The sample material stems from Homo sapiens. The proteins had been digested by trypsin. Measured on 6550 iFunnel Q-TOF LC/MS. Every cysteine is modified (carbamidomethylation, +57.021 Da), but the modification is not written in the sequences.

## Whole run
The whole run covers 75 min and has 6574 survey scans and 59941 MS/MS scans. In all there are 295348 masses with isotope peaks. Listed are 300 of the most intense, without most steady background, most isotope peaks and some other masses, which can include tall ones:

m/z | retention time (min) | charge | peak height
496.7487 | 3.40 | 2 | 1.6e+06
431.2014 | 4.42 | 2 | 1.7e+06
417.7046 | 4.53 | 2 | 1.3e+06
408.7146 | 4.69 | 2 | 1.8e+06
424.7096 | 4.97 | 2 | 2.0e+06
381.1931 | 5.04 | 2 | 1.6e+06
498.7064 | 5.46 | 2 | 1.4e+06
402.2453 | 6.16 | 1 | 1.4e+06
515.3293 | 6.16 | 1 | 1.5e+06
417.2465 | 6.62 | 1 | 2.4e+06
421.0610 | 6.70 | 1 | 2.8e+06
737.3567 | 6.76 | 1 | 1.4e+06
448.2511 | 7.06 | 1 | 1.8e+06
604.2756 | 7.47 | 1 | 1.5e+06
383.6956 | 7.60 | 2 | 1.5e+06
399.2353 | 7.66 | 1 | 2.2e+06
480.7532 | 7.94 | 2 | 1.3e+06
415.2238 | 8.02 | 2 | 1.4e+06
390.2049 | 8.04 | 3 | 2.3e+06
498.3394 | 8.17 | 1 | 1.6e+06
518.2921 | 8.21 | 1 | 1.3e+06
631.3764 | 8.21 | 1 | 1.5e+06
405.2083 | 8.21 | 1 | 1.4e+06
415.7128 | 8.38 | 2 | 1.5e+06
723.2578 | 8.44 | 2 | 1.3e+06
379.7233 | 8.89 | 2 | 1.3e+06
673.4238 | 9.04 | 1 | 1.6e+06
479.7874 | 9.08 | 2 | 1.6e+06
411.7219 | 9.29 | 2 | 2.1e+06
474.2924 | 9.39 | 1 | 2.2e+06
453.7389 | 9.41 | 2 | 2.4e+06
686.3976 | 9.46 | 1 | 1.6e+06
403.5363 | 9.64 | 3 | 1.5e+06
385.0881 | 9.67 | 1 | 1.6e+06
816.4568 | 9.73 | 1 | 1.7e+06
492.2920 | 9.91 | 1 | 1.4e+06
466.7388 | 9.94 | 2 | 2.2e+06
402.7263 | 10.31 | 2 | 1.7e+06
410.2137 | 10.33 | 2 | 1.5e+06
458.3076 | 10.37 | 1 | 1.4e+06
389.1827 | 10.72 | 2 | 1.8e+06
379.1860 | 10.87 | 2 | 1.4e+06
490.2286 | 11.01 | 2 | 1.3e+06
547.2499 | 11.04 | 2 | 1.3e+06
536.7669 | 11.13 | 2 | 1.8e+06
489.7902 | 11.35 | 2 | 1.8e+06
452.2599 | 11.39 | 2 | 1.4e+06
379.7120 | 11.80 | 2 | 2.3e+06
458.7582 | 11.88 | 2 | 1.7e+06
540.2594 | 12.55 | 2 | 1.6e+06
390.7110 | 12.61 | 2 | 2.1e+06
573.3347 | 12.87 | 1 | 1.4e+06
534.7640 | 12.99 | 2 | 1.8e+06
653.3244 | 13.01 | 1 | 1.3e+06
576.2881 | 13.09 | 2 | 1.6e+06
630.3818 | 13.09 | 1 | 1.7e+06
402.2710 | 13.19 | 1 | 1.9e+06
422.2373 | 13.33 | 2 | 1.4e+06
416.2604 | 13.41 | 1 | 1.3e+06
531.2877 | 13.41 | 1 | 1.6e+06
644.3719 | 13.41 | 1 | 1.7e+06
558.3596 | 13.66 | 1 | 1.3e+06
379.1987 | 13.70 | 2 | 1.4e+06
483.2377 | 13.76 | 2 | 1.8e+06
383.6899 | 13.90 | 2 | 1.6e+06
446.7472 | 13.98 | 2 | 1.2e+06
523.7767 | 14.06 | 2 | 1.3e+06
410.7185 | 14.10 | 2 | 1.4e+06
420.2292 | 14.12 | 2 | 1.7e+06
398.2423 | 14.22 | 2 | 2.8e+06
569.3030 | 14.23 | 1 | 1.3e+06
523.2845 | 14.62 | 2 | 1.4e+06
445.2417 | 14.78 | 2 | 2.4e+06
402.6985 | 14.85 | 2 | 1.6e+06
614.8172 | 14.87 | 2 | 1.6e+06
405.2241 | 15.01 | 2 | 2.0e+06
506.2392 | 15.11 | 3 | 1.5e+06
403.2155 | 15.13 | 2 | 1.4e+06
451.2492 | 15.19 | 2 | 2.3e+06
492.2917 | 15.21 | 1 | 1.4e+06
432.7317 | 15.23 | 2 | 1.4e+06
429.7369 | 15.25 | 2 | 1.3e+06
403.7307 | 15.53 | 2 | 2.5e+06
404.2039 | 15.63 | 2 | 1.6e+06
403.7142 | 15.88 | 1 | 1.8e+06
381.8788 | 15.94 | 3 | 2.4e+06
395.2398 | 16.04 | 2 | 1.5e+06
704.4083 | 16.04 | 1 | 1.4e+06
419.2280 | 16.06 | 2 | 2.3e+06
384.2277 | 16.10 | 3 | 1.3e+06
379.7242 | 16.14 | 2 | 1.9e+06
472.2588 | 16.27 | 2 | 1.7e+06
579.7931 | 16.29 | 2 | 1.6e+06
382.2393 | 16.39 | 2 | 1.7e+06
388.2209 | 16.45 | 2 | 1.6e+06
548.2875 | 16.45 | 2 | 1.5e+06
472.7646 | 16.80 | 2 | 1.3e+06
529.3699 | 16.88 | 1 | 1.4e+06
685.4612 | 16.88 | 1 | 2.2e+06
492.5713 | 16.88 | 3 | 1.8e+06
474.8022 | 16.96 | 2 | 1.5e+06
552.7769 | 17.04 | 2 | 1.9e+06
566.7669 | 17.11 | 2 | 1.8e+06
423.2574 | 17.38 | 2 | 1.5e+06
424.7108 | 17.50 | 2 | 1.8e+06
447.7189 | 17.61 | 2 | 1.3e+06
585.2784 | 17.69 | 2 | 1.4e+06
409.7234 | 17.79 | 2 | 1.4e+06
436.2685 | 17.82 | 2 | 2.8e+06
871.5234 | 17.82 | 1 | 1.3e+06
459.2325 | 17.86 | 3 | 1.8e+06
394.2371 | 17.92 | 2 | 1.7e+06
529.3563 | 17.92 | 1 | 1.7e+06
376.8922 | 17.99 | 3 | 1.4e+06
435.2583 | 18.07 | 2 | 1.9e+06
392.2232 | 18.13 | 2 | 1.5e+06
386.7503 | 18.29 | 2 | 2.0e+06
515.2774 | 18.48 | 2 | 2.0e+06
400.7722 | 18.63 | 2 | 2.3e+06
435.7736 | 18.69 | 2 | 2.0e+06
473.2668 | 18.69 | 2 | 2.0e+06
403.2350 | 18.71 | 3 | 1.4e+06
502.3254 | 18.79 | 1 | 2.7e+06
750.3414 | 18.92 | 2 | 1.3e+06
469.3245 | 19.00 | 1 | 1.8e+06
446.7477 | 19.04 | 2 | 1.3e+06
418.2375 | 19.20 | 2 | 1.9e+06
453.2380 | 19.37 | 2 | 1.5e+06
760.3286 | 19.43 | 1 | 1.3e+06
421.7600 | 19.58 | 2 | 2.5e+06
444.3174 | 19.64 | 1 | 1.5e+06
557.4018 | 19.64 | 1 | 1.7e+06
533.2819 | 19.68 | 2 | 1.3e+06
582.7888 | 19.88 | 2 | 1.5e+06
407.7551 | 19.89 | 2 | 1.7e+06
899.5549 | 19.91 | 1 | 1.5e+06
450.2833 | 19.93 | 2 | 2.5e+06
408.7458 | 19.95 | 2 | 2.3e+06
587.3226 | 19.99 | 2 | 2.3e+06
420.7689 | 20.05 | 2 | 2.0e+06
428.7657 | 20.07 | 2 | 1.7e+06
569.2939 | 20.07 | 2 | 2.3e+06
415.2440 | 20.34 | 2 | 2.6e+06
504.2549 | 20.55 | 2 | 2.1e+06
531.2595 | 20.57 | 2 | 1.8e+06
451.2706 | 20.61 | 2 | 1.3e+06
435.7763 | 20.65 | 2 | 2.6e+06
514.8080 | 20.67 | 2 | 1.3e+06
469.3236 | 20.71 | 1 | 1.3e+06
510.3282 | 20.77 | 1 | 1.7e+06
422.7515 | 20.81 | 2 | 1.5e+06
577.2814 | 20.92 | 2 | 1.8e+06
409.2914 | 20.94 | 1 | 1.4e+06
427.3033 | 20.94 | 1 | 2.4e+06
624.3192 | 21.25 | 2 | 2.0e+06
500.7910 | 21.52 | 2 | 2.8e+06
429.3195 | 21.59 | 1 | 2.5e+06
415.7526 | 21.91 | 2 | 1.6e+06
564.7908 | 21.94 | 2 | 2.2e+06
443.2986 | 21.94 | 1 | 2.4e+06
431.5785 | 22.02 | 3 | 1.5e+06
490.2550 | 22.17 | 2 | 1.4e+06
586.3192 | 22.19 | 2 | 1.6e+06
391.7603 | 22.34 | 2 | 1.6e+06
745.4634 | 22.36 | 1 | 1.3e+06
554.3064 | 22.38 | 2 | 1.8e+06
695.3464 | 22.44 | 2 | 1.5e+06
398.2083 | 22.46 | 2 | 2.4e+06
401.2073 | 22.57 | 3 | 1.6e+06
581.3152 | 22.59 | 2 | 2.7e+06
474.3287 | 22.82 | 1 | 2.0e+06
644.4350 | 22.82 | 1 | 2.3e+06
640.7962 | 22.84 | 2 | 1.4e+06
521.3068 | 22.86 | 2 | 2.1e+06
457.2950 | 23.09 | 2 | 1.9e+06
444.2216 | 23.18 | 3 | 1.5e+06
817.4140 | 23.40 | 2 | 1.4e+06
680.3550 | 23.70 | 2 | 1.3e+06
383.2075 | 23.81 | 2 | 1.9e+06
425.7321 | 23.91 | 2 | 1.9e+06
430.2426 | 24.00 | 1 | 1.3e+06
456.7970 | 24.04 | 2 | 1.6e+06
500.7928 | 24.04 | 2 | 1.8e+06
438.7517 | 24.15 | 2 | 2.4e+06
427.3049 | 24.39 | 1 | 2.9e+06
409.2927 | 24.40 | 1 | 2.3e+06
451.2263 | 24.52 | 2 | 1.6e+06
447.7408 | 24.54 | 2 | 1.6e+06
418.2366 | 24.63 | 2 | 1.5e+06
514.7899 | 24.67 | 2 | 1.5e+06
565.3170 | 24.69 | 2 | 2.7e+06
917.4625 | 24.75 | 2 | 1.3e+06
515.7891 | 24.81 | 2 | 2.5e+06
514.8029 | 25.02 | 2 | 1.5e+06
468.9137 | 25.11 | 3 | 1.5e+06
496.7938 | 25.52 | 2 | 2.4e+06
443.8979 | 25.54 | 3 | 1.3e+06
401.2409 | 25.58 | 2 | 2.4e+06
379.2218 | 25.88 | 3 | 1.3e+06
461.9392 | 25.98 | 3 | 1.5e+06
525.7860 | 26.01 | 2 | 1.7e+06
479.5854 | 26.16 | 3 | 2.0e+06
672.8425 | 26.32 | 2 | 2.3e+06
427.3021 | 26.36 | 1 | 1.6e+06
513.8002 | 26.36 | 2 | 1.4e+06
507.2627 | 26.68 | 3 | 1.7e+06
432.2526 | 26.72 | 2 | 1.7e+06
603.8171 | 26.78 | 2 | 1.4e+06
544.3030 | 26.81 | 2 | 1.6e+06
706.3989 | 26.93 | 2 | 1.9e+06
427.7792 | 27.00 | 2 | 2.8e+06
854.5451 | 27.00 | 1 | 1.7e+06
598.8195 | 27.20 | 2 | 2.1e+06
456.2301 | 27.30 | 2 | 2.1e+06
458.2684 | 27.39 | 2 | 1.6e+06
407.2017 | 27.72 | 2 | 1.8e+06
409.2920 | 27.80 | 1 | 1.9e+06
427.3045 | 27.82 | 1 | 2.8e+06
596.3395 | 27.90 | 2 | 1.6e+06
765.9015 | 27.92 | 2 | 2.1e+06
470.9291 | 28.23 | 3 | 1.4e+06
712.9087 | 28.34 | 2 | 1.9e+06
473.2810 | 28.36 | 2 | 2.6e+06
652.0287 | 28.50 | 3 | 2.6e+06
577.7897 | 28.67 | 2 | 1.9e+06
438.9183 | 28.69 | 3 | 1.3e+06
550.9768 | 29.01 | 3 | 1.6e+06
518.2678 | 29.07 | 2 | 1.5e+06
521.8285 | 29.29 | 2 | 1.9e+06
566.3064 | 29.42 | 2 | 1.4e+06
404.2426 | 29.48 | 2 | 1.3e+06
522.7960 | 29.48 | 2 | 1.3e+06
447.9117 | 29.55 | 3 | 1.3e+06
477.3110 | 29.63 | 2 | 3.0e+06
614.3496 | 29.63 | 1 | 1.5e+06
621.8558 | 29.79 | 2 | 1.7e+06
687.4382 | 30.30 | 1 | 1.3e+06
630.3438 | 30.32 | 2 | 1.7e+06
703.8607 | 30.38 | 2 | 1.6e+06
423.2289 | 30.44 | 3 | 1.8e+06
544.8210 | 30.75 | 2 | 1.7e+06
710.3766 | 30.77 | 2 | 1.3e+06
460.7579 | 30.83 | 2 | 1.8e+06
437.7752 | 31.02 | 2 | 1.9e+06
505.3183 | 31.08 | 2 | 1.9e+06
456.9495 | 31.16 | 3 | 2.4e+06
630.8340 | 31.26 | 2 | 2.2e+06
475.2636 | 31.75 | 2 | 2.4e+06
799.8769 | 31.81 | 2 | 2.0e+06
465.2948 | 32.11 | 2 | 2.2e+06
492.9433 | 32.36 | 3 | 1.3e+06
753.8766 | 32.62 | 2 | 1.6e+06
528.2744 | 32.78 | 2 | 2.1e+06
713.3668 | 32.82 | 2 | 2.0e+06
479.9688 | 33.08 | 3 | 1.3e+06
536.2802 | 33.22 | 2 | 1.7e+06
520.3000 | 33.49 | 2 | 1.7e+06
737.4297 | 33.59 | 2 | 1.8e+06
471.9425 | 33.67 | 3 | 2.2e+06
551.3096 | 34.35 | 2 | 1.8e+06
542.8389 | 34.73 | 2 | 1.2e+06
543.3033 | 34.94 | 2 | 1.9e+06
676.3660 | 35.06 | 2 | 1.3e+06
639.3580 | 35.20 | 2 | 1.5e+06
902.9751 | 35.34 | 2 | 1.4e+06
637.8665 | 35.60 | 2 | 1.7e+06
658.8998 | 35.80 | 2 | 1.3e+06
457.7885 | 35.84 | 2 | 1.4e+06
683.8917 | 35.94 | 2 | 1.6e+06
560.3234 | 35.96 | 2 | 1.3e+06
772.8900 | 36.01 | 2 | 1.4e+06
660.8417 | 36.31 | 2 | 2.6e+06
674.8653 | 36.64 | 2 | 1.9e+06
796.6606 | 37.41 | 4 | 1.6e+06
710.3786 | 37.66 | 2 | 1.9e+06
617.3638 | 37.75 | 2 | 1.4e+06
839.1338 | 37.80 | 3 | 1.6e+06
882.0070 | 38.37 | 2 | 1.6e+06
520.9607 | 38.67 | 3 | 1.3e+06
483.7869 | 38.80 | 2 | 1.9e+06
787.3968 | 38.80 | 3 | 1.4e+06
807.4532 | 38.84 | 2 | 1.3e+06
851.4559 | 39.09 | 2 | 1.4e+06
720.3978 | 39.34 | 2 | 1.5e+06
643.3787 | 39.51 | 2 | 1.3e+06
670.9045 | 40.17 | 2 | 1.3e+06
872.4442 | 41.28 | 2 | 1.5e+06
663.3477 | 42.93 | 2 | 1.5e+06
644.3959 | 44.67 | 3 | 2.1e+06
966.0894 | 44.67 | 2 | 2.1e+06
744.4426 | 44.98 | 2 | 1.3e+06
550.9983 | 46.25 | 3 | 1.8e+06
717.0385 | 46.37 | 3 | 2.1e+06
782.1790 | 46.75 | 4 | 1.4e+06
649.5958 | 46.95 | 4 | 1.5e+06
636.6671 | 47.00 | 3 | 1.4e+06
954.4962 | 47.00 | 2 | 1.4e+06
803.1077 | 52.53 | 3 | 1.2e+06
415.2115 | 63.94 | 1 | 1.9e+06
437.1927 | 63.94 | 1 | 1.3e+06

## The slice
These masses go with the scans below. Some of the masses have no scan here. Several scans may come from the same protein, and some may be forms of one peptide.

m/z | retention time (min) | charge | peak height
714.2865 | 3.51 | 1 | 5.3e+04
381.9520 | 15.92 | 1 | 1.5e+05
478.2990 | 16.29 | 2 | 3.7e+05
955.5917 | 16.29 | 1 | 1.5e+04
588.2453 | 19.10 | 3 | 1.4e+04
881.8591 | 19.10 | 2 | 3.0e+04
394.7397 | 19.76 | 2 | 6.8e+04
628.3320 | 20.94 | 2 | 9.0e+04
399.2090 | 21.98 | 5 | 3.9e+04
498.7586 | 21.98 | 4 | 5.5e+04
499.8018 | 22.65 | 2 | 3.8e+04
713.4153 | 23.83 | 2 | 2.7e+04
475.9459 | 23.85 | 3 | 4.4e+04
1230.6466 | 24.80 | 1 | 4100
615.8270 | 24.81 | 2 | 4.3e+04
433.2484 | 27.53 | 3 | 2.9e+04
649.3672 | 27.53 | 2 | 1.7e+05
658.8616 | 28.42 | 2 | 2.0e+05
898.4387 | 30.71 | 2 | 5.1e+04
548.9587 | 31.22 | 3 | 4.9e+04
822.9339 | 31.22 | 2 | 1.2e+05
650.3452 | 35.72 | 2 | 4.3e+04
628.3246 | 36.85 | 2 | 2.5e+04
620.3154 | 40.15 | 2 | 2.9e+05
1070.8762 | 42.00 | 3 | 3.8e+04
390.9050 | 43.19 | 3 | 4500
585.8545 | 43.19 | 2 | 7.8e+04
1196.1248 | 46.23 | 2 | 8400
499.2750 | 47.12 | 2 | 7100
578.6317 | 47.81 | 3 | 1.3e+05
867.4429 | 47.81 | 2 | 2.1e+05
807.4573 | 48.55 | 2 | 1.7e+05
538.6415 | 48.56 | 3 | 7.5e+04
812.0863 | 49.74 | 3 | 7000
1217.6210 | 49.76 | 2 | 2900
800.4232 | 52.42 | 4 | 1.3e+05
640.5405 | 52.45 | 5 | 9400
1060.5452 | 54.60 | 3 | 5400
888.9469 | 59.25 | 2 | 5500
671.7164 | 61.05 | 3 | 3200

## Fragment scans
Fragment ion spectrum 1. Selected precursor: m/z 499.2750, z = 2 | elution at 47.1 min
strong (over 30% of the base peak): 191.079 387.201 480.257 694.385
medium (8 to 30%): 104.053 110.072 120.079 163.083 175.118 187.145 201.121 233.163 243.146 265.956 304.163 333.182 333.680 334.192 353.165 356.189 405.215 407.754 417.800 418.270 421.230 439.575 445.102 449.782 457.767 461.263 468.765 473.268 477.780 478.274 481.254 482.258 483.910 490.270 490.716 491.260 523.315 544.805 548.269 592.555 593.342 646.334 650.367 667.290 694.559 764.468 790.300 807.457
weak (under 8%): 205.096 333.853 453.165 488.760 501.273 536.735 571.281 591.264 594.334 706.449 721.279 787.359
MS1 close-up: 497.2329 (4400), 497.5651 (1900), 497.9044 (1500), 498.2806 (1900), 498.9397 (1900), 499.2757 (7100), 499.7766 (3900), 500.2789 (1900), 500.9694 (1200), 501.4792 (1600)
Peak annotations:
ion	m/z
y1 +R	175.12
y3 +GT	333.18
y4 +F	480.26
y5 +I	593.34
y6 +T	694.39
y7 +I	807.46
b1 +[Carbamyl]-F	191.08
b2 +I	304.16
b3 +T	405.22
b3-H2O	387.20
a1	163.08
parent-H2O^2	490.27
FG internal	205.10
immonium F	120.08
Assignment: [Carbamyl]-FITIFGTR (probable)

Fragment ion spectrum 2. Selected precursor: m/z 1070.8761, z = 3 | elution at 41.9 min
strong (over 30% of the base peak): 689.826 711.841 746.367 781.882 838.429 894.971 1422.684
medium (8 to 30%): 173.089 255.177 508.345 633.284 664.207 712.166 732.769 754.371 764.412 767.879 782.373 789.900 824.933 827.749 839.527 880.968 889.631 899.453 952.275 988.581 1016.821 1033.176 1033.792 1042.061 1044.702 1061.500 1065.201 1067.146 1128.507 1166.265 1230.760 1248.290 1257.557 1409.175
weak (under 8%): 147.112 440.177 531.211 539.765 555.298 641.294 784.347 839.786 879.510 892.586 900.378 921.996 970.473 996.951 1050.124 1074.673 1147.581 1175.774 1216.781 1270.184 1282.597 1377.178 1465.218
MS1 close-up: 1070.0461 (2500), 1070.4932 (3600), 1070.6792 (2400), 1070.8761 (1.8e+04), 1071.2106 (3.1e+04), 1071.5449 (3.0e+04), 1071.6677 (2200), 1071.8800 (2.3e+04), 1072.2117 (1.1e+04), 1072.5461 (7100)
Peak annotations:
ion	m/z
y1 +K	147.11
y8	899.45
y13	1422.68
y13^2	711.84
y15^2 +LL	824.93
y19^2	1042.06
y26^2	1465.22
y28^3 +PA	1033.18
b5	555.30
b10	1128.51
b12^2 +LH	689.83
b13^2 +I	746.37
b14^2 +A	781.88
b15^2 +L	838.43
b16^2 +L	894.97
b21-H2O^2	1147.58
parent-NH3^3	1065.20
Assignment: IPAICDMPTELHIALLPPSQNSNTLYSSK (probable)

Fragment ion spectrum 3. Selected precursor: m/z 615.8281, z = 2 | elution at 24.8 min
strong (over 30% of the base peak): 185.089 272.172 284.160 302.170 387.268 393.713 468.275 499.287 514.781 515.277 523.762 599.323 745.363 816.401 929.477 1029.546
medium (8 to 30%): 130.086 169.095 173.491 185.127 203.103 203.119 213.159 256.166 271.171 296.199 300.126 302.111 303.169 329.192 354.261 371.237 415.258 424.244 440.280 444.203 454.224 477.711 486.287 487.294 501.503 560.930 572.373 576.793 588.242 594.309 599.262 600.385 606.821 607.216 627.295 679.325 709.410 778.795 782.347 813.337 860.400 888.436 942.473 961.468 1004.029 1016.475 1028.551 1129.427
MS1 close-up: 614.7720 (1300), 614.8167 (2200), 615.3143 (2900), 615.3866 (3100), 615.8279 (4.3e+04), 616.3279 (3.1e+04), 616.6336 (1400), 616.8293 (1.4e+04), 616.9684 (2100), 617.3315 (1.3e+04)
Peak annotations:
ion	m/z
y2 +PR	272.17
y3 +V	371.24
y6 +MDQ	745.36
y7 +A	816.40
y8 +L	929.48
y9 +V	1028.55
y9^2	514.78
b2 +TT	203.10
b3 +V	302.17
b4 +L	415.26
b5 +A	486.29
b2-H2O	185.09
b3-H2O	284.16
b5-H2O	468.28
b6-H2O	599.32
b9-NH3	942.47
parent-H2O^2	606.82
LA internal	185.13
VL internal	213.16
Assignment: TTVLAMDQVPR (confident)

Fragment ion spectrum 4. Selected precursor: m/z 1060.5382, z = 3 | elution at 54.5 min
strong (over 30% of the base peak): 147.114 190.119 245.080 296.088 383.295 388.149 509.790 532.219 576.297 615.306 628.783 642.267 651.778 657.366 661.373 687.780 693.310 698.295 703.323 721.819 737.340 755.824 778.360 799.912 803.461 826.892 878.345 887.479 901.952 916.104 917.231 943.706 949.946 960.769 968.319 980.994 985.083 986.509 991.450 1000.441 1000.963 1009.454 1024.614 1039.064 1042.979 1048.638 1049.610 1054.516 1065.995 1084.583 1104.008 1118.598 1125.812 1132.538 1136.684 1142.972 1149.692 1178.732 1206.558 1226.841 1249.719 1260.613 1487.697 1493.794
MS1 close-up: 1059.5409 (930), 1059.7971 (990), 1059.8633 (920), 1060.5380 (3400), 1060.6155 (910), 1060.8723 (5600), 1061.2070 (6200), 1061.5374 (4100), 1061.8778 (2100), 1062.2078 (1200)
Peak annotations:
ion	m/z
y1 +K	147.11
y7	803.46
y9 +FV	1049.61
y11 +SL	1249.72
y13 +DE	1493.79
b6	657.37
b19^2	1009.45
b20^2 +L	1066.00
b15-H2O^2	778.36
b19-H2O^2	1000.44
b19-NH3^2	1000.96
parent-H2O^3	1054.52
Assignment: ILALDMEHYSNAGASLDESLFVIEMGLLK (probable)

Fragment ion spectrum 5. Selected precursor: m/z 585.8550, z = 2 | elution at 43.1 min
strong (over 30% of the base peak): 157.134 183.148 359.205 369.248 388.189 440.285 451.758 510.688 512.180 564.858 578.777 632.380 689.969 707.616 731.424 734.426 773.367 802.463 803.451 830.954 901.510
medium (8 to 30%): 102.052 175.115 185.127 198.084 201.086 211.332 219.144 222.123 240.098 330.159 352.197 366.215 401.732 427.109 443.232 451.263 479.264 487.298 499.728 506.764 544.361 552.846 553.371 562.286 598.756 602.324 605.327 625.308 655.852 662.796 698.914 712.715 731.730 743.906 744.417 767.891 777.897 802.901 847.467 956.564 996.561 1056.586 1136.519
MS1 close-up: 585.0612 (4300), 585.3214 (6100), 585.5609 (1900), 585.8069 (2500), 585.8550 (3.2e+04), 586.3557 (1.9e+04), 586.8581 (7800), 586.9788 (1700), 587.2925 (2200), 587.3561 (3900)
Peak annotations:
ion	m/z
y3 +PSR	359.21
y4 +K	487.30
y6 +LM	731.42
y6^2	366.22
y7 +A	802.46
y7^2	401.73
y8^2 +V	451.26
b3 +[Carbamyl]-LIV	369.25
b4 +A	440.29
b5 +L	553.37
Assignment: [Carbamyl]-LIVALMKPSR (probable)

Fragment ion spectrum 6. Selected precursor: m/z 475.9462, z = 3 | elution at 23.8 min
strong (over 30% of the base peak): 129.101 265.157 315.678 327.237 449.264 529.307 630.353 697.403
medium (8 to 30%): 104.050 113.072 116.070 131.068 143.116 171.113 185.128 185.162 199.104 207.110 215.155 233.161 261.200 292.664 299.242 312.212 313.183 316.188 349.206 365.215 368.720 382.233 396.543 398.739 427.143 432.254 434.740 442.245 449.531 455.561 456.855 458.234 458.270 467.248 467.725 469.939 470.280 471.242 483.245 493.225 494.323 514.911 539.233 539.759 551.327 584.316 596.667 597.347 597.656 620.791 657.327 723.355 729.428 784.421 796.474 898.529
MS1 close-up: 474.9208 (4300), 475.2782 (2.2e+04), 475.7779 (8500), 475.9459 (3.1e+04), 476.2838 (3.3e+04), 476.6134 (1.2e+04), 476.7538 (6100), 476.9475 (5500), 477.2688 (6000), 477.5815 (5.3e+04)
Peak annotations:
ion	m/z
y4	432.25
y5 +P	529.31
y5^2	265.16
y6 +T	630.35
y6^2	315.68
y7 +V	729.43
y7^2	365.22
b3 +KVV	327.24
b5 +PC	584.32
b5^2	292.66
b6 +L	697.40
b6^2	349.21
b7 +V	796.47
b7^2	398.74
b8^2 +T	449.26
a3	299.24
parent-H2O^3	469.94
Assignment: KVVPCLVTPVTGR (confident)

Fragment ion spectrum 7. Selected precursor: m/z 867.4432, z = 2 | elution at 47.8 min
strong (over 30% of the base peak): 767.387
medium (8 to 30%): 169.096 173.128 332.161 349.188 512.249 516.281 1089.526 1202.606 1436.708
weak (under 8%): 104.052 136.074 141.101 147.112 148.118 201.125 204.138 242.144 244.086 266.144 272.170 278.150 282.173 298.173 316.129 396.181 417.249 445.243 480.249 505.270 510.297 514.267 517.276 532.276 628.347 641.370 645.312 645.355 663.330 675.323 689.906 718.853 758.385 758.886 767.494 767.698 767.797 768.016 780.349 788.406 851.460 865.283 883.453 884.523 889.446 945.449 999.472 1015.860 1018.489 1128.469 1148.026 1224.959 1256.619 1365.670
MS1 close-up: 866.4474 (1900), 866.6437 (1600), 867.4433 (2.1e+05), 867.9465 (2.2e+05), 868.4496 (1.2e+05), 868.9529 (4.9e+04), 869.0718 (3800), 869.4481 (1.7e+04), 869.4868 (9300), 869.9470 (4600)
Peak annotations:
ion	m/z
y1 +K	147.11
y2 +M	278.15
y3 +A	349.19
y4 +Y	512.25
y5 +Y	675.32
y6 +L	788.41
y7 +T	889.45
y8 +E	1018.49
y9 +A	1089.53
y10 +L	1202.61
y11 +Y	1365.67
y12 +A	1436.71
y12^2	718.85
y13^2 +P	767.39
b2 +SI	201.13
b3 +P	298.17
b5 +AY	532.28
b6 +L	645.36
y3-NH3	332.16
y13-H2O^2	758.39
y13-NH3^2	758.89
b5-H2O	514.27
a2	173.13
PA-CO internal	141.10
PA internal	169.10
IPAY internal	445.24
PAYLA internal	516.28
immonium M	104.05
immonium Y	136.07
Assignment: SIPAYLAETLYYAMK (confident)

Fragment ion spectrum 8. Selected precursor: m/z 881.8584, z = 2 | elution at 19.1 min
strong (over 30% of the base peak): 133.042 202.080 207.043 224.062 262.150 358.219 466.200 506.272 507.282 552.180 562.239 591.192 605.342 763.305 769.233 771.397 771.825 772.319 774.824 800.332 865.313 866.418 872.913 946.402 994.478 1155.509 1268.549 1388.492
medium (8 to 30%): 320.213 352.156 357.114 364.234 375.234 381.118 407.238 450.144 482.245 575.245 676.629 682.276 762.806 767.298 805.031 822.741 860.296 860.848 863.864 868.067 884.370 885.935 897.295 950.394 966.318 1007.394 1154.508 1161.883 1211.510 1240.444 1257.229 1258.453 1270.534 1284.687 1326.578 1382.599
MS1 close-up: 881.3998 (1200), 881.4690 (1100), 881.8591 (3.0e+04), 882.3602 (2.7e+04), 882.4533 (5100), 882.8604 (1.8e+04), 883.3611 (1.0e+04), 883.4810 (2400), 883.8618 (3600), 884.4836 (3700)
Peak annotations:
ion	m/z
y2 +SR	262.15
y3 +I	375.23
y4 +M	506.27
y5 +V	605.34
y7 +CT	866.42
y9 +GA	994.48
y10 +C	1154.51
y11 +G	1211.51
y12 +G	1268.55
y14 +GG	1382.60
y15^2 +C	771.83
y16^2 +G	800.33
b3 +YGC	381.12
b6 +GGG	552.18
b8 +GC	769.23
b10 +GA	897.30
b14	1388.49
y15-H2O^2	762.81
y15-NH3^2	763.31
b7-H2O	591.19
immonium C(cam)	133.04
y10+i	1155.51
Assignment: YGCGGGGCGACTVMISR (confident)

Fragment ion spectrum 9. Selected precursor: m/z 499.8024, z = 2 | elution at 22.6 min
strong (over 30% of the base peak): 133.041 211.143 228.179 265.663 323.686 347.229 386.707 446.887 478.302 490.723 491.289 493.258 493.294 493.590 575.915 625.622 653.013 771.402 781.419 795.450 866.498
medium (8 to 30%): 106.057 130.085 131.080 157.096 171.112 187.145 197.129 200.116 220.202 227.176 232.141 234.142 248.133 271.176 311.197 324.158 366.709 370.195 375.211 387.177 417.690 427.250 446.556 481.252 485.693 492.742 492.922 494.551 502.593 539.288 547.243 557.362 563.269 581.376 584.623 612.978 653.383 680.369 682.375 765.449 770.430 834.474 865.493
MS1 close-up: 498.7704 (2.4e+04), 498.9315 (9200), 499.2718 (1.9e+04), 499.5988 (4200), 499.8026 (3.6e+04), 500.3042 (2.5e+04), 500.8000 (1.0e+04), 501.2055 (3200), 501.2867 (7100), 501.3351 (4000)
Peak annotations:
ion	m/z
y2 +SK	234.14
y3 +I	347.23
y5 +PI	557.36
b1 +[Carbamyl]-R	200.12
b4 +LEP	539.29
b6 +II	765.45
y1-NH3	130.09
b7-H2O	834.47
parent-NH3^2	491.29
Assignment: [Carbamyl]-RLEPIISK (unlikely)

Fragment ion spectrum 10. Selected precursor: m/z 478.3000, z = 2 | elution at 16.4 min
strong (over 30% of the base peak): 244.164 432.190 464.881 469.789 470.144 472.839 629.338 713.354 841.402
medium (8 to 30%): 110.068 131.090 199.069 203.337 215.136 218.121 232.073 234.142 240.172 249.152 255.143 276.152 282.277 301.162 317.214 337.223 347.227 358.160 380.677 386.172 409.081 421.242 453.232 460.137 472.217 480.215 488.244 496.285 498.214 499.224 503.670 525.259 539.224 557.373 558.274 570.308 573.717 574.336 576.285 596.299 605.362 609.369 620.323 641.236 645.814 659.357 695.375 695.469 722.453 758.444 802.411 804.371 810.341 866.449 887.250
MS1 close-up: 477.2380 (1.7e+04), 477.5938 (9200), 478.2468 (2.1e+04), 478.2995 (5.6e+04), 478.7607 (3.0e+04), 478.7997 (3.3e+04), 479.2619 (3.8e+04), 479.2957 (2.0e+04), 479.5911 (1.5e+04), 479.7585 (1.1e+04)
Peak annotations:
ion	m/z
y2 +SK	234.14
y3 +I	347.23
b4	496.29
b5 +I	609.37
b6 +I	722.45
parent-NH3^2	469.79
Assignment: RLEPIISK (probable)

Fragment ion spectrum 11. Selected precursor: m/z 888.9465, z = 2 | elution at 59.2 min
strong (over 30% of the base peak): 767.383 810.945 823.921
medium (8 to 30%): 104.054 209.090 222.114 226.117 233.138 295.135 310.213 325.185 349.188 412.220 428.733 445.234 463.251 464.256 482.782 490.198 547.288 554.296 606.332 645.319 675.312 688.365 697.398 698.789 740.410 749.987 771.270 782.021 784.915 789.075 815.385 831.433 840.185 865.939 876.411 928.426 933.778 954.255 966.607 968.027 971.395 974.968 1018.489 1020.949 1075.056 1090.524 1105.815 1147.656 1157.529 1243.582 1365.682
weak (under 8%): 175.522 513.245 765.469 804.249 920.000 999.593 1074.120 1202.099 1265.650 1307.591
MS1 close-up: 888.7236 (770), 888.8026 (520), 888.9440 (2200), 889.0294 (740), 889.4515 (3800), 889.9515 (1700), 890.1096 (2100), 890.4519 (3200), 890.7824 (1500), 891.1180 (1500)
Compared with scan 7, the neutral mass is about 43.01 Da heavier. The peaks in common include scan 7's y3, y5, y8, y11 and y13^2. Moved by the same mass: scan 7's b6 to 688.37.
Peak annotations:
ion	m/z
y3 +AMK	349.19
y5 +YY	675.31
y7^2 +TL	445.23
y8 +E	1018.49
y11 +YLA	1365.68
y13^2 +PA	767.38
y14^2 +I	823.92
b4	412.22
b6 +YL	688.37
b11	1265.65
b2-H2O	226.12
PAYLAE internal	645.32
immonium M	104.05
Assignment: [Carbamyl]-SIPAYLAETLYYAMK (probable)

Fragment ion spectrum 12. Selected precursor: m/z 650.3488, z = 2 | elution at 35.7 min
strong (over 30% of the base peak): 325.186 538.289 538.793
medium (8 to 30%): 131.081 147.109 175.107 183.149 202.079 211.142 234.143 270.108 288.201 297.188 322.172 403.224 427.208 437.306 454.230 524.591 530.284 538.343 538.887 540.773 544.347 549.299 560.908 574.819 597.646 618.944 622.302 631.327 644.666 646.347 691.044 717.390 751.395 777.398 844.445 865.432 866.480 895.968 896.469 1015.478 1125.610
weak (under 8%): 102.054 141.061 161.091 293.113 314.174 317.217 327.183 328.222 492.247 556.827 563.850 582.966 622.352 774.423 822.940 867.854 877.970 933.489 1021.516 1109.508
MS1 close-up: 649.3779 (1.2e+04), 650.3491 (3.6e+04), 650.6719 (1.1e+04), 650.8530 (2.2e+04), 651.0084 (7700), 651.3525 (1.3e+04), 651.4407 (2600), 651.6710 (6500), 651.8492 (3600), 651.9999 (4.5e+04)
Peak annotations:
ion	m/z
y2 +SK	234.14
y5 +QFL	622.35
y6 +E	751.40
y7 +N	865.43
y9^2 +PL	538.29
b3 +[Gln->pyro-Glu]-QIP	322.17
b5 +LN	549.30
immonium E	102.05
y9^2+i	538.79
Assignment: [Gln->pyro-Glu]-QIPLNEQFLSK (confident)

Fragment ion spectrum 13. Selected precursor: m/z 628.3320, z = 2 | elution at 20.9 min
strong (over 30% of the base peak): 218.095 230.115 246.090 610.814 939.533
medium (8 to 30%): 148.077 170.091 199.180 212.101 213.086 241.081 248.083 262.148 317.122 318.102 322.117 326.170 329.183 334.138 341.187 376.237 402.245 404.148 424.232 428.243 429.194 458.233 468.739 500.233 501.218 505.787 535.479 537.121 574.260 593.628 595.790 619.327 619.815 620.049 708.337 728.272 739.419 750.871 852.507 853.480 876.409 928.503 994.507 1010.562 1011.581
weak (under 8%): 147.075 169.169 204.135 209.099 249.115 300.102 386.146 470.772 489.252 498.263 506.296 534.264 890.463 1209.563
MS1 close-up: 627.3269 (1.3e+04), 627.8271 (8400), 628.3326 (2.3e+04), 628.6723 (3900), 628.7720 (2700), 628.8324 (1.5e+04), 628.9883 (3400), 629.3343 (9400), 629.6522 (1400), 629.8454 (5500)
Peak annotations:
ion	m/z
y2 +SR	262.15
y7	739.42
y8 +L	852.51
y9 +S	939.53
y10 +A	1010.56
y10^2	505.79
b2 +NM	246.09
b3 +A	317.12
b6 +SLG	574.26
b10	994.51
b3-NH3	300.10
b4-H2O	386.15
b10-NH3^2	489.25
a2	218.10
parent-H2O^2	619.33
parent-NH3^2	619.82
Assignment: NMASLGGHIISR (confident)

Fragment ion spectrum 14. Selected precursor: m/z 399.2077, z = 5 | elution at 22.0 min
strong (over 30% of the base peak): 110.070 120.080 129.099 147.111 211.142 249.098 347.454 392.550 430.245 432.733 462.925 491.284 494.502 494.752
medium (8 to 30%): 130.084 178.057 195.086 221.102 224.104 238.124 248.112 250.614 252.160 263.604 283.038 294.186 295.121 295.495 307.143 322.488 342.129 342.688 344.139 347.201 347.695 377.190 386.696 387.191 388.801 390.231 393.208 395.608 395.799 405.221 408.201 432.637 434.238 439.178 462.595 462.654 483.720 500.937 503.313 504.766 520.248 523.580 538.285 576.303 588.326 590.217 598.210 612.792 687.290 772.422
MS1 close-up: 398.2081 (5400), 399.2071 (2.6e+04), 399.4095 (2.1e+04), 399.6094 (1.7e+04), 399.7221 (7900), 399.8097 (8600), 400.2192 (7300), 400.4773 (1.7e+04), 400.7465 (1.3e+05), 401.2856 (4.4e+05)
Peak annotations:
ion	m/z
y1 +K	147.11
y4 +SGV	390.23
y5 +L	503.31
y5^2	252.16
y9^2	491.28
y11^2 +GH	588.33
y11^3	392.55
y12^3 +I	430.25
y13^3 +P	462.60
y14^3 +D	500.94
y16^3 +PE	576.30
y1-NH3	130.08
y8-NH3^2	434.24
b2-H2O	248.11
b2-NH3	249.10
b5-NH3	590.22
b5-H2O^2	295.12
b6-NH3^2	344.14
parent-H2O^5	395.61
parent-NH3^5	395.80
PED internal	342.13
PIGH internal	405.22
immonium H	110.07
Assignment: QHPEDPIGHPIMHLSGVK (confident)

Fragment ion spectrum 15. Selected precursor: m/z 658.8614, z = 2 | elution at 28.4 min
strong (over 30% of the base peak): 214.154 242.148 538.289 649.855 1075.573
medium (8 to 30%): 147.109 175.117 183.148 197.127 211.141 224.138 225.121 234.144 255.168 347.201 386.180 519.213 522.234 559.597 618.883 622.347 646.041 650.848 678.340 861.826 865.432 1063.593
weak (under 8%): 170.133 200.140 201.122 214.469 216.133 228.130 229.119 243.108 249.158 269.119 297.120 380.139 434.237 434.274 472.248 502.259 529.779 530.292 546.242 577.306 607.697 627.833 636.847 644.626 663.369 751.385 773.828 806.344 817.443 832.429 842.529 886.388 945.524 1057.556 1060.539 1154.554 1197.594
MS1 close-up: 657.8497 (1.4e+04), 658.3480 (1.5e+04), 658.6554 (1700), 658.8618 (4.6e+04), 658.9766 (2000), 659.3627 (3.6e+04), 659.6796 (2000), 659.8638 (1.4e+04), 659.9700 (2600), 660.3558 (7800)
Compared with scan 12, this peptide measures about 17.03 Da heavier. Recurring here: that scan's y2, y5, y6, y7 and y9^2.
Peak annotations:
ion	m/z
y1 +K	147.11
y2 +S	234.14
y5 +QFL	622.35
y6 +E	751.39
y7 +N	865.43
y9 +PL	1075.57
y9^2	538.29
b2 +QI	242.15
y2-H2O	216.13
y9-H2O	1057.56
y9-NH3^2	529.78
b2-H2O	224.14
b2-NH3	225.12
b4-H2O	434.27
b6-NH3	678.34
a2	214.15
parent-H2O^2	649.86
IP-CO internal	183.15
LN-CO internal	200.14
LS internal	201.12
IP internal	211.14
LN internal	228.13
NEQF internal	519.21
Assignment: QIPLNEQFLSK (confident)

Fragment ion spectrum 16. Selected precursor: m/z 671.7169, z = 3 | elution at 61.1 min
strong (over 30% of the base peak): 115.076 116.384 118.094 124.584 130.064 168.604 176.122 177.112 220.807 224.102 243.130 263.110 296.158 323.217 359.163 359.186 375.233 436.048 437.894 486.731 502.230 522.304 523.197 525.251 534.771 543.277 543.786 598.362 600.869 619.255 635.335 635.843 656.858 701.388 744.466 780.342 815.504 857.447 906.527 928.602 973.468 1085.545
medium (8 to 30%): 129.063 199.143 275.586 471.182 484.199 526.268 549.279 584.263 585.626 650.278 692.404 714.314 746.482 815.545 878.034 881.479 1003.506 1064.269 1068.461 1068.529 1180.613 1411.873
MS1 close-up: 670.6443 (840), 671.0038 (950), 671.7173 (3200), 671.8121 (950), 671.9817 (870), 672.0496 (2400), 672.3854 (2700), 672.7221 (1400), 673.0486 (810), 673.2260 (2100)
Peak annotations:
ion	m/z
y3 +SIR	375.23
y6 +VVK[Carbamyl]	744.47
y7 +A	815.50
y8 +L	928.60
y12	1411.87
b10	1085.55
b5-H2O	471.18
b6-H2O	584.26
b10-NH3	1068.53
b11-H2O	1180.61
Assignment: ETSGNLEQLLLAVVK[Carbamyl]SIR (possible)

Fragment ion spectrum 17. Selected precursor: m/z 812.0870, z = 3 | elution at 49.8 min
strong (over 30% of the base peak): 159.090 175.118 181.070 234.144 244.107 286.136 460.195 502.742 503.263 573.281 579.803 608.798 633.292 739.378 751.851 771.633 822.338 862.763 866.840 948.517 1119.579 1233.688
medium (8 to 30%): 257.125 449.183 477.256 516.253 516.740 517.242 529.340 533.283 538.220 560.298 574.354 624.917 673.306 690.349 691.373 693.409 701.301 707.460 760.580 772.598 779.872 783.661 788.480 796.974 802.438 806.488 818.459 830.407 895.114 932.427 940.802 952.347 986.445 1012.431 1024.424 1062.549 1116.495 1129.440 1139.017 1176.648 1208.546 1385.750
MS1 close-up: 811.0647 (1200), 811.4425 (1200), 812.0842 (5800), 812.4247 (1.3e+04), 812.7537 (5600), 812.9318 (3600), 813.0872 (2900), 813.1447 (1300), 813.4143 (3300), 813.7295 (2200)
Peak annotations:
ion	m/z
y2 +SK	234.14
y5 +NLL	574.35
y7 +TL	788.48
y8 +C	948.52
y9 +N	1062.55
y10 +G	1119.58
y10^2	560.30
b1 +[Carbamyl]-H	181.07
b7	822.34
b8^2 +P	460.20
b9^2 +I	516.74
b10^2 +L	573.28
b11^2 +A	608.80
y13-NH3	1385.75
b9^2+i	517.24
Assignment: [Carbamyl]-HPDSDLNPILAVGNCTLNLLSK (probable)

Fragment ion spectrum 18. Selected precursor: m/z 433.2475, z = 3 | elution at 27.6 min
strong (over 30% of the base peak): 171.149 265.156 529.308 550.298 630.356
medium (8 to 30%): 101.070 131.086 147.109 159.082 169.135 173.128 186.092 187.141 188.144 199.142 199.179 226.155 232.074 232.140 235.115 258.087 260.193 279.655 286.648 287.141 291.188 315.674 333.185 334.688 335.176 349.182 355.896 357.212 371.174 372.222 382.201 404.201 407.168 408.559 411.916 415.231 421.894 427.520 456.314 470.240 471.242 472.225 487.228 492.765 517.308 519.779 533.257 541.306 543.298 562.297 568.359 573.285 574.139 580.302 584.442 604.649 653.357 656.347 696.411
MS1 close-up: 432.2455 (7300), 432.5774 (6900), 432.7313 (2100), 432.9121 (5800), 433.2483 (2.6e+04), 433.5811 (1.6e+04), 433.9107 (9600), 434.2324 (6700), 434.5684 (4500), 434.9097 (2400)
Compared with scan 6, this peptide measures about 128.10 Da lighter. The peaks in common include that scan's y5, y5^2 and y6. Shifted by that mass: that scan's b3 to 199.14 (b2 here).
Peak annotations:
ion	m/z
y2 +GR	232.14
y3 +T	333.19
y5 +PV	529.31
y5^2	265.16
y6 +T	630.36
y10^2	550.30
b2 +VV	199.14
y4-NH3	415.23
y9-H2O^2	492.77
a2	171.15
PCL internal	371.17
VPCL internal	470.24
Assignment: VVPCLVTPVTGR (probable)

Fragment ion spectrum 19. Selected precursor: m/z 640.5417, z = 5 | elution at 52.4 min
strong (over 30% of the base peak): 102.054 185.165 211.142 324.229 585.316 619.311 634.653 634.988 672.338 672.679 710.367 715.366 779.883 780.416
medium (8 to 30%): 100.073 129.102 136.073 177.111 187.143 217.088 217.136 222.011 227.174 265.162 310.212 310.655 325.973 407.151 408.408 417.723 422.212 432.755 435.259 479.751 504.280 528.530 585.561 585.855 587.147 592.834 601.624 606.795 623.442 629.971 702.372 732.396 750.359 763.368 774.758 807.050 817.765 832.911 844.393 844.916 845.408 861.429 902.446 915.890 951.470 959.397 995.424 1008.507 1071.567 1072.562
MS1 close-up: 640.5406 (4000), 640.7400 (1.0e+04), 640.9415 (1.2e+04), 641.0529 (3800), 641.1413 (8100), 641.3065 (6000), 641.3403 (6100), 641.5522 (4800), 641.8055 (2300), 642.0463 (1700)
Peak annotations:
ion	m/z
y4^2	265.16
y4^3	177.11
y12^2	715.37
y13^2 +E	779.88
y14^2 +E	844.39
y16^2 +TI	951.47
y16^3	634.65
y17^3 +L	672.34
b4	504.28
b5 +D	619.31
b6 +L	732.40
b7 +E	861.43
b9 +PL	1071.57
y10-NH3^2	606.80
a2	185.17
PLI internal	324.23
immonium E	102.05
y16^3+i	634.99
y17^3+i	672.68
Assignment: IVYQDLEPLILTIEESIQHNSSFKPER (probable)

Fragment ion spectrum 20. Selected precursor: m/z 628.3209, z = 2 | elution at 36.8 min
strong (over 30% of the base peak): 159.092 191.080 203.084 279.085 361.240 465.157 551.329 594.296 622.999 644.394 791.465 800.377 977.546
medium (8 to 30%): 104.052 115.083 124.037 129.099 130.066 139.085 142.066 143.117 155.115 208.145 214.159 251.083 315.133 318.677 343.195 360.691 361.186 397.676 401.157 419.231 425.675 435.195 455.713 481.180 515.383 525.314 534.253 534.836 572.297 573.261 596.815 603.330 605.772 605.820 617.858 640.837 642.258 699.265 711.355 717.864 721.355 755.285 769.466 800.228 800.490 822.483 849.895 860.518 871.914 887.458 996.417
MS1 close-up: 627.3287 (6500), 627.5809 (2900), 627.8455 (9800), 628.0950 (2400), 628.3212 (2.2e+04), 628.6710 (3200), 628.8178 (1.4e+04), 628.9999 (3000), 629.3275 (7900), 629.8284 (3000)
Peak annotations:
ion	m/z
y3 +TLK	361.24
y6 +SPV	644.39
y7 +F	791.47
y8 +W	977.55
b2 +M[Oxidation]M	279.09
b3 +W	465.16
b5 +FS	699.27
b8 +PVT	996.42
a2	251.08
immonium M	104.05
immonium W	159.09
Assignment: M[Oxidation]MWFSPVTLK (possible); MM[Oxidation]WFSPVTLK (unlikely)

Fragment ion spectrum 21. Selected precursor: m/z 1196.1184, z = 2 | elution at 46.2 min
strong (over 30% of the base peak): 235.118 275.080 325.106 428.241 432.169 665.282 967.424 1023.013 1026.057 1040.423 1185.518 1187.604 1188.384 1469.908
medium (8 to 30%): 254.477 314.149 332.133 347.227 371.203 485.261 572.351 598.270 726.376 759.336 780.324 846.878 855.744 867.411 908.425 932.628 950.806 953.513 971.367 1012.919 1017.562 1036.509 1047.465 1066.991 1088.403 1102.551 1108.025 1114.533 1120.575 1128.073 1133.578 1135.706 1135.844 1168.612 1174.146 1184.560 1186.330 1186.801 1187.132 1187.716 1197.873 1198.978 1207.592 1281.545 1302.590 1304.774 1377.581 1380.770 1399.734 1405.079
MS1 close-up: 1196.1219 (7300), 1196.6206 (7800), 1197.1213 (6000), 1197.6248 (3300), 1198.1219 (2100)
Peak annotations:
ion	m/z
y3 +LSK	347.23
b2 +HP	235.12
b6	665.28
b10	1102.55
b19^2	1023.01
b3-H2O	332.13
parent-NH3^2	1187.60
Assignment: HPDSDLNPILAVGNCTLNLLSK (possible)

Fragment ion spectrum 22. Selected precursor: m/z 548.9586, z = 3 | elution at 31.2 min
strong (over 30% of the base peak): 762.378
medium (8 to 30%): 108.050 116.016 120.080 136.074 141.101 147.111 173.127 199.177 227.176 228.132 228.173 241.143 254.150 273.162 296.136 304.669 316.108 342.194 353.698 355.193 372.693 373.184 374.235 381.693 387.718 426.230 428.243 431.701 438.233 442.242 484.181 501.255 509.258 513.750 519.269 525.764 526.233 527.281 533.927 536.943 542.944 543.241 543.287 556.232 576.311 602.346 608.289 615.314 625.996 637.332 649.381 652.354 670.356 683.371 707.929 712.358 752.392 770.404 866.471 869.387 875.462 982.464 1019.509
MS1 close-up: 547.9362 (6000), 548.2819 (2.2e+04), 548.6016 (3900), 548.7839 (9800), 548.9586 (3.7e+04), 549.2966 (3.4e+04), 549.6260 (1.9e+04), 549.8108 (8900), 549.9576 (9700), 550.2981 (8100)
Peak annotations:
ion	m/z
y1 +K	147.11
y3 +NL	374.24
y5 +DL	602.35
y6 +C	762.38
y6^2	381.69
y7 +I	875.46
y7^2	438.23
y9 +GS	1019.51
b4	355.19
b5 +A	426.23
b6 +T	527.28
b8 +VG	683.37
b9 +S	770.40
y6-H2O^2	372.69
y6-NH3^2	373.18
y9-H2O^2	501.26
y12-NH3^2	637.33
b6-H2O	509.26
b9-H2O	752.39
a2	141.10
a3	228.13
parent-H2O^3	542.94
parent-NH3^3	543.29
Assignment: APSVATVGSICDLNLK (confident)

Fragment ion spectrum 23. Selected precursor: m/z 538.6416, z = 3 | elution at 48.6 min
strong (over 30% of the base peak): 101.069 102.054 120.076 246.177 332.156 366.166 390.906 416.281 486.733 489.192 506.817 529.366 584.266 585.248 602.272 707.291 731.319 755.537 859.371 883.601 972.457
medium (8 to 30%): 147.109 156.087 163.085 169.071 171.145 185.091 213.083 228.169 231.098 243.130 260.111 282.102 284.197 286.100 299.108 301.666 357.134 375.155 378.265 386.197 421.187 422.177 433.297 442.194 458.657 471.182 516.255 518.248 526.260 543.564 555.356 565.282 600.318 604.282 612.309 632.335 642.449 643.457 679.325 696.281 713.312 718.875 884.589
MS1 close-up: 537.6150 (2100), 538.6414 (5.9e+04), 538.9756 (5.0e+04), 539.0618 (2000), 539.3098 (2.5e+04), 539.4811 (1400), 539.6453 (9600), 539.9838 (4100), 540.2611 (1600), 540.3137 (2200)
Peak annotations:
ion	m/z
y1 +K	147.11
y2 +V	246.18
y4 +AV	416.28
y5 +L	529.37
y6 +L	642.45
y7 +L	755.54
y7^2	378.27
y8 +Q	883.60
y9^2 +E	506.82
b2 +ET	231.10
b4 +SG	375.16
b5 +N	489.19
b6 +L	602.27
b7 +E	731.32
b8 +Q	859.37
b9 +L	972.46
y2-H2O	228.17
b2-H2O	213.08
b4-H2O	357.13
b5-H2O	471.18
b6-H2O	584.27
b6-NH3	585.25
b7-H2O	713.31
a1	102.05
LE internal	243.13
LAV internal	284.20
immonium Q	101.07
Assignment: ETSGNLEQLLLAVVK (confident)

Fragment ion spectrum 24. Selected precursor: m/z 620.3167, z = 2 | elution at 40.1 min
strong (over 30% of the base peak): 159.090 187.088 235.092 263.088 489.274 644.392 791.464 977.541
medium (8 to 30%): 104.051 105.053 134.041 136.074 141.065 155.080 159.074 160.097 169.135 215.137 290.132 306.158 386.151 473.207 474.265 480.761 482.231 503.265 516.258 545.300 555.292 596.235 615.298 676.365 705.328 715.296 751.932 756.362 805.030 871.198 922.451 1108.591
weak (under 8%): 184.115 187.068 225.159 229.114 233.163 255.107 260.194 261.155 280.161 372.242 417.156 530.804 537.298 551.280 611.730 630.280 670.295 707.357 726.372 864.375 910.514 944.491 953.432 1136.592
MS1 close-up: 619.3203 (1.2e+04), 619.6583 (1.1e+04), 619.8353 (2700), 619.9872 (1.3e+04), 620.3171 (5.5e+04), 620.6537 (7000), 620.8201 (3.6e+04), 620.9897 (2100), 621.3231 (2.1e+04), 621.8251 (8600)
Peak annotations:
ion	m/z
y2 +LK	260.19
y6	644.39
y7 +F	791.46
y8 +W	977.54
y8^2	489.27
y9 +M	1108.59
b2 +MM	263.09
b4 +WF	596.24
y8-NH3^2	480.76
a2	235.09
TL internal	215.14
immonium M	104.05
immonium W	159.09
Assignment: MMWFSPVTLK (confident)

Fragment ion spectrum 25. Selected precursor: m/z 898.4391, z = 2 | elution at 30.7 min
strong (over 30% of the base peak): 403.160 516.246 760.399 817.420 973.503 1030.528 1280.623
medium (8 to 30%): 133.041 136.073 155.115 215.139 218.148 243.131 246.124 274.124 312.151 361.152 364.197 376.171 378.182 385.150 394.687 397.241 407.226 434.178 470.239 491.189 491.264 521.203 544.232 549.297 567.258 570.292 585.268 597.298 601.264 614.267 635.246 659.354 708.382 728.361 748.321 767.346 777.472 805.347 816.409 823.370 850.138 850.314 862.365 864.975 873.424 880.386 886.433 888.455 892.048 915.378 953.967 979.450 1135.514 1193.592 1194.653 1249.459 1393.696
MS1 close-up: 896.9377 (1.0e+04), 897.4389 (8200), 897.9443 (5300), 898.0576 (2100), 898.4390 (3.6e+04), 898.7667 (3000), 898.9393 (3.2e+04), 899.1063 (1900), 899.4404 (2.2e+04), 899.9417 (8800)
Peak annotations:
ion	m/z
y2 +AK	218.15
y3 +C	378.18
y4 +I	491.26
y7 +PAT	760.40
y8 +G	817.42
y10 +GV	973.50
y11 +G	1030.53
y12 +Y	1193.59
y12^2	597.30
y13 +S	1280.62
y14 +I	1393.70
b2 +EL	243.13
b3 +C	403.16
b4 +I	516.25
b7 +SYG	823.37
b8 +G	880.39
b9 +V	979.45
y3-NH3	361.15
b3-H2O	385.15
b5-H2O	585.27
b6-H2O	748.32
b7-H2O	805.35
b8-H2O	862.37
a2	215.14
immonium C(cam)	133.04
immonium Y	136.07
Assignment: ELCISYGGVGPATICAK (confident)

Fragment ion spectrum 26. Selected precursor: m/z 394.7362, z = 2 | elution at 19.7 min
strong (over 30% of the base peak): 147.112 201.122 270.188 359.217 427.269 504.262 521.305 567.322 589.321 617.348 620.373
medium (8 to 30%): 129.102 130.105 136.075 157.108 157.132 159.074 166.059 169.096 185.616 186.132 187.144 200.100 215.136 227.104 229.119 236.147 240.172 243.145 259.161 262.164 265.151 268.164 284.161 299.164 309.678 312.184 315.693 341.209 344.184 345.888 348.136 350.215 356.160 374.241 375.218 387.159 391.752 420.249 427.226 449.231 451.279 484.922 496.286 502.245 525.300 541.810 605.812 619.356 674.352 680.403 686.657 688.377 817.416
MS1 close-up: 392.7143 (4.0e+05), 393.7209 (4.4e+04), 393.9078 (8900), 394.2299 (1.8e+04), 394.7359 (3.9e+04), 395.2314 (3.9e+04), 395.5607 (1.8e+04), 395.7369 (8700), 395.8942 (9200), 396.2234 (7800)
Peak annotations:
ion	m/z
y1 +K	147.11
y4 +LFN	521.31
y5 +V	620.37
y6^2 +P	359.22
b2 +AP	169.10
b3 +V	268.16
y1-H2O	129.10
y2-H2O	243.15
a3	240.17
Assignment: APVLFNK (probable)

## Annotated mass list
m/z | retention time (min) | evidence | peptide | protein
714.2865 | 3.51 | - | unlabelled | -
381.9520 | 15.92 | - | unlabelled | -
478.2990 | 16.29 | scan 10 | RLEPIISK | AOX1
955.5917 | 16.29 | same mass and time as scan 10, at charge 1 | RLEPIISK | AOX1
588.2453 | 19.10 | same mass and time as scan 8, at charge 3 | YGCGGGGCGACTVMISR | AOX1
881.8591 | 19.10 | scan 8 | YGCGGGGCGACTVMISR | AOX1
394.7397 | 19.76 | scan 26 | APVLFNK | NNT
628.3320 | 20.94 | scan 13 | NMASLGGHIISR | AOX1
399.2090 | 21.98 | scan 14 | QHPEDPIGHPIMHLSGVK | AOX1
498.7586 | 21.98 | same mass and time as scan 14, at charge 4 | QHPEDPIGHPIMHLSGVK | AOX1
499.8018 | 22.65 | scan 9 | [Carbamyl]-RLEPIISK (only a guess) | AOX1, if the peptide is right
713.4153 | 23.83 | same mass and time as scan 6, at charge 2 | KVVPCLVTPVTGR | FLNB
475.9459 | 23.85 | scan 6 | KVVPCLVTPVTGR | FLNB
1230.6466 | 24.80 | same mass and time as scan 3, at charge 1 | TTVLAMDQVPR | NNT
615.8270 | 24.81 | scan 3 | TTVLAMDQVPR | NNT
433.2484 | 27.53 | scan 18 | VVPCLVTPVTGR | FLNB
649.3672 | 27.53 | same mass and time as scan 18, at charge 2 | VVPCLVTPVTGR | FLNB
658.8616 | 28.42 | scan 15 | QIPLNEQFLSK | AOX1
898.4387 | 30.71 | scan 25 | ELCISYGGVGPATICAK | AOX1
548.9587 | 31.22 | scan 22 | APSVATVGSICDLNLK | FLNB
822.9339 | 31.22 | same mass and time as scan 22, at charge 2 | APSVATVGSICDLNLK | FLNB
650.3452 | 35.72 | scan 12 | [Gln->pyro-Glu]-QIPLNEQFLSK | AOX1
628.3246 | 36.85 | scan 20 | M[Oxidation]MWFSPVTLK (site uncertain) | AOX1
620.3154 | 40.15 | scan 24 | MMWFSPVTLK | AOX1
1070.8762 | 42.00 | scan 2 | IPAICDMPTELHIALLPPSQNSNTLYSSK | AOX1
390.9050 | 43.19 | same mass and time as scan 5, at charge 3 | [Carbamyl]-LIVALMKPSR | ANXA5
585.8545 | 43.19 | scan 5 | [Carbamyl]-LIVALMKPSR | ANXA5
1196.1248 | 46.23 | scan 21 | HPDSDLNPILAVGNCTLNLLSK (uncertain) | AOX1, if the peptide is right
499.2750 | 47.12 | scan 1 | [Carbamyl]-FITIFGTR | ANXA5
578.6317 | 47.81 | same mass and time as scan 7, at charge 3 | SIPAYLAETLYYAMK | ANXA5
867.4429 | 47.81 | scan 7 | SIPAYLAETLYYAMK | ANXA5
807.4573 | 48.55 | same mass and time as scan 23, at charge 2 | ETSGNLEQLLLAVVK | ANXA5
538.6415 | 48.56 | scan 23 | ETSGNLEQLLLAVVK | ANXA5
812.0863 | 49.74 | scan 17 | [Carbamyl]-HPDSDLNPILAVGNCTLNLLSK | AOX1
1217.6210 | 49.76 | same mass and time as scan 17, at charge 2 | [Carbamyl]-HPDSDLNPILAVGNCTLNLLSK | AOX1
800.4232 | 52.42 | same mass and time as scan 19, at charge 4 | IVYQDLEPLILTIEESIQHNSSFKPER | AOX1
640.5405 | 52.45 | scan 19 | IVYQDLEPLILTIEESIQHNSSFKPER | AOX1
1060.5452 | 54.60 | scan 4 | ILALDMEHYSNAGASLDESLFVIEMGLLK | AOX1
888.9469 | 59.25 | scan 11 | [Carbamyl]-SIPAYLAETLYYAMK | ANXA5
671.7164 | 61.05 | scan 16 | ETSGNLEQLLLAVVK[Carbamyl]SIR (only a guess) | ANXA5, if the peptide is right

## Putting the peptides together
- Scans 1, 5, 7, 11 and 23: 4 peptides of Annexin A5 (ANXA5, P08758). These scans cover residues 80-89, 194-201, 228-242 and 246-260 of its 320 residues. Scan 16 may belong here too.
- Scans 2, 4, 8, 10, 12, 13, 14, 15, 17, 19, 20, 24 and 25: 11 peptides of Aldehyde oxidase (AOX1, Q06278). These scans cover residues 42-58, 241-250, 351-384, 389-399, 458-474, 574-591, 695-721, 865-893, 1109-1116 and 1238-1266 of its 1338 residues. Scans 9 and 21 may belong here too.
- Scans 3 and 26: 2 peptides of NAD(P) transhydrogenase, mitochondrial (NNT, Q13423). These scans cover residues 172-182 and 325-331 of its 1086 residues.
- Scans 6, 18 and 22: 3 peptides of Filamin-B (FLNB, O75369). These scans cover residues 987-999 and 2105-2120 of its 2602 residues.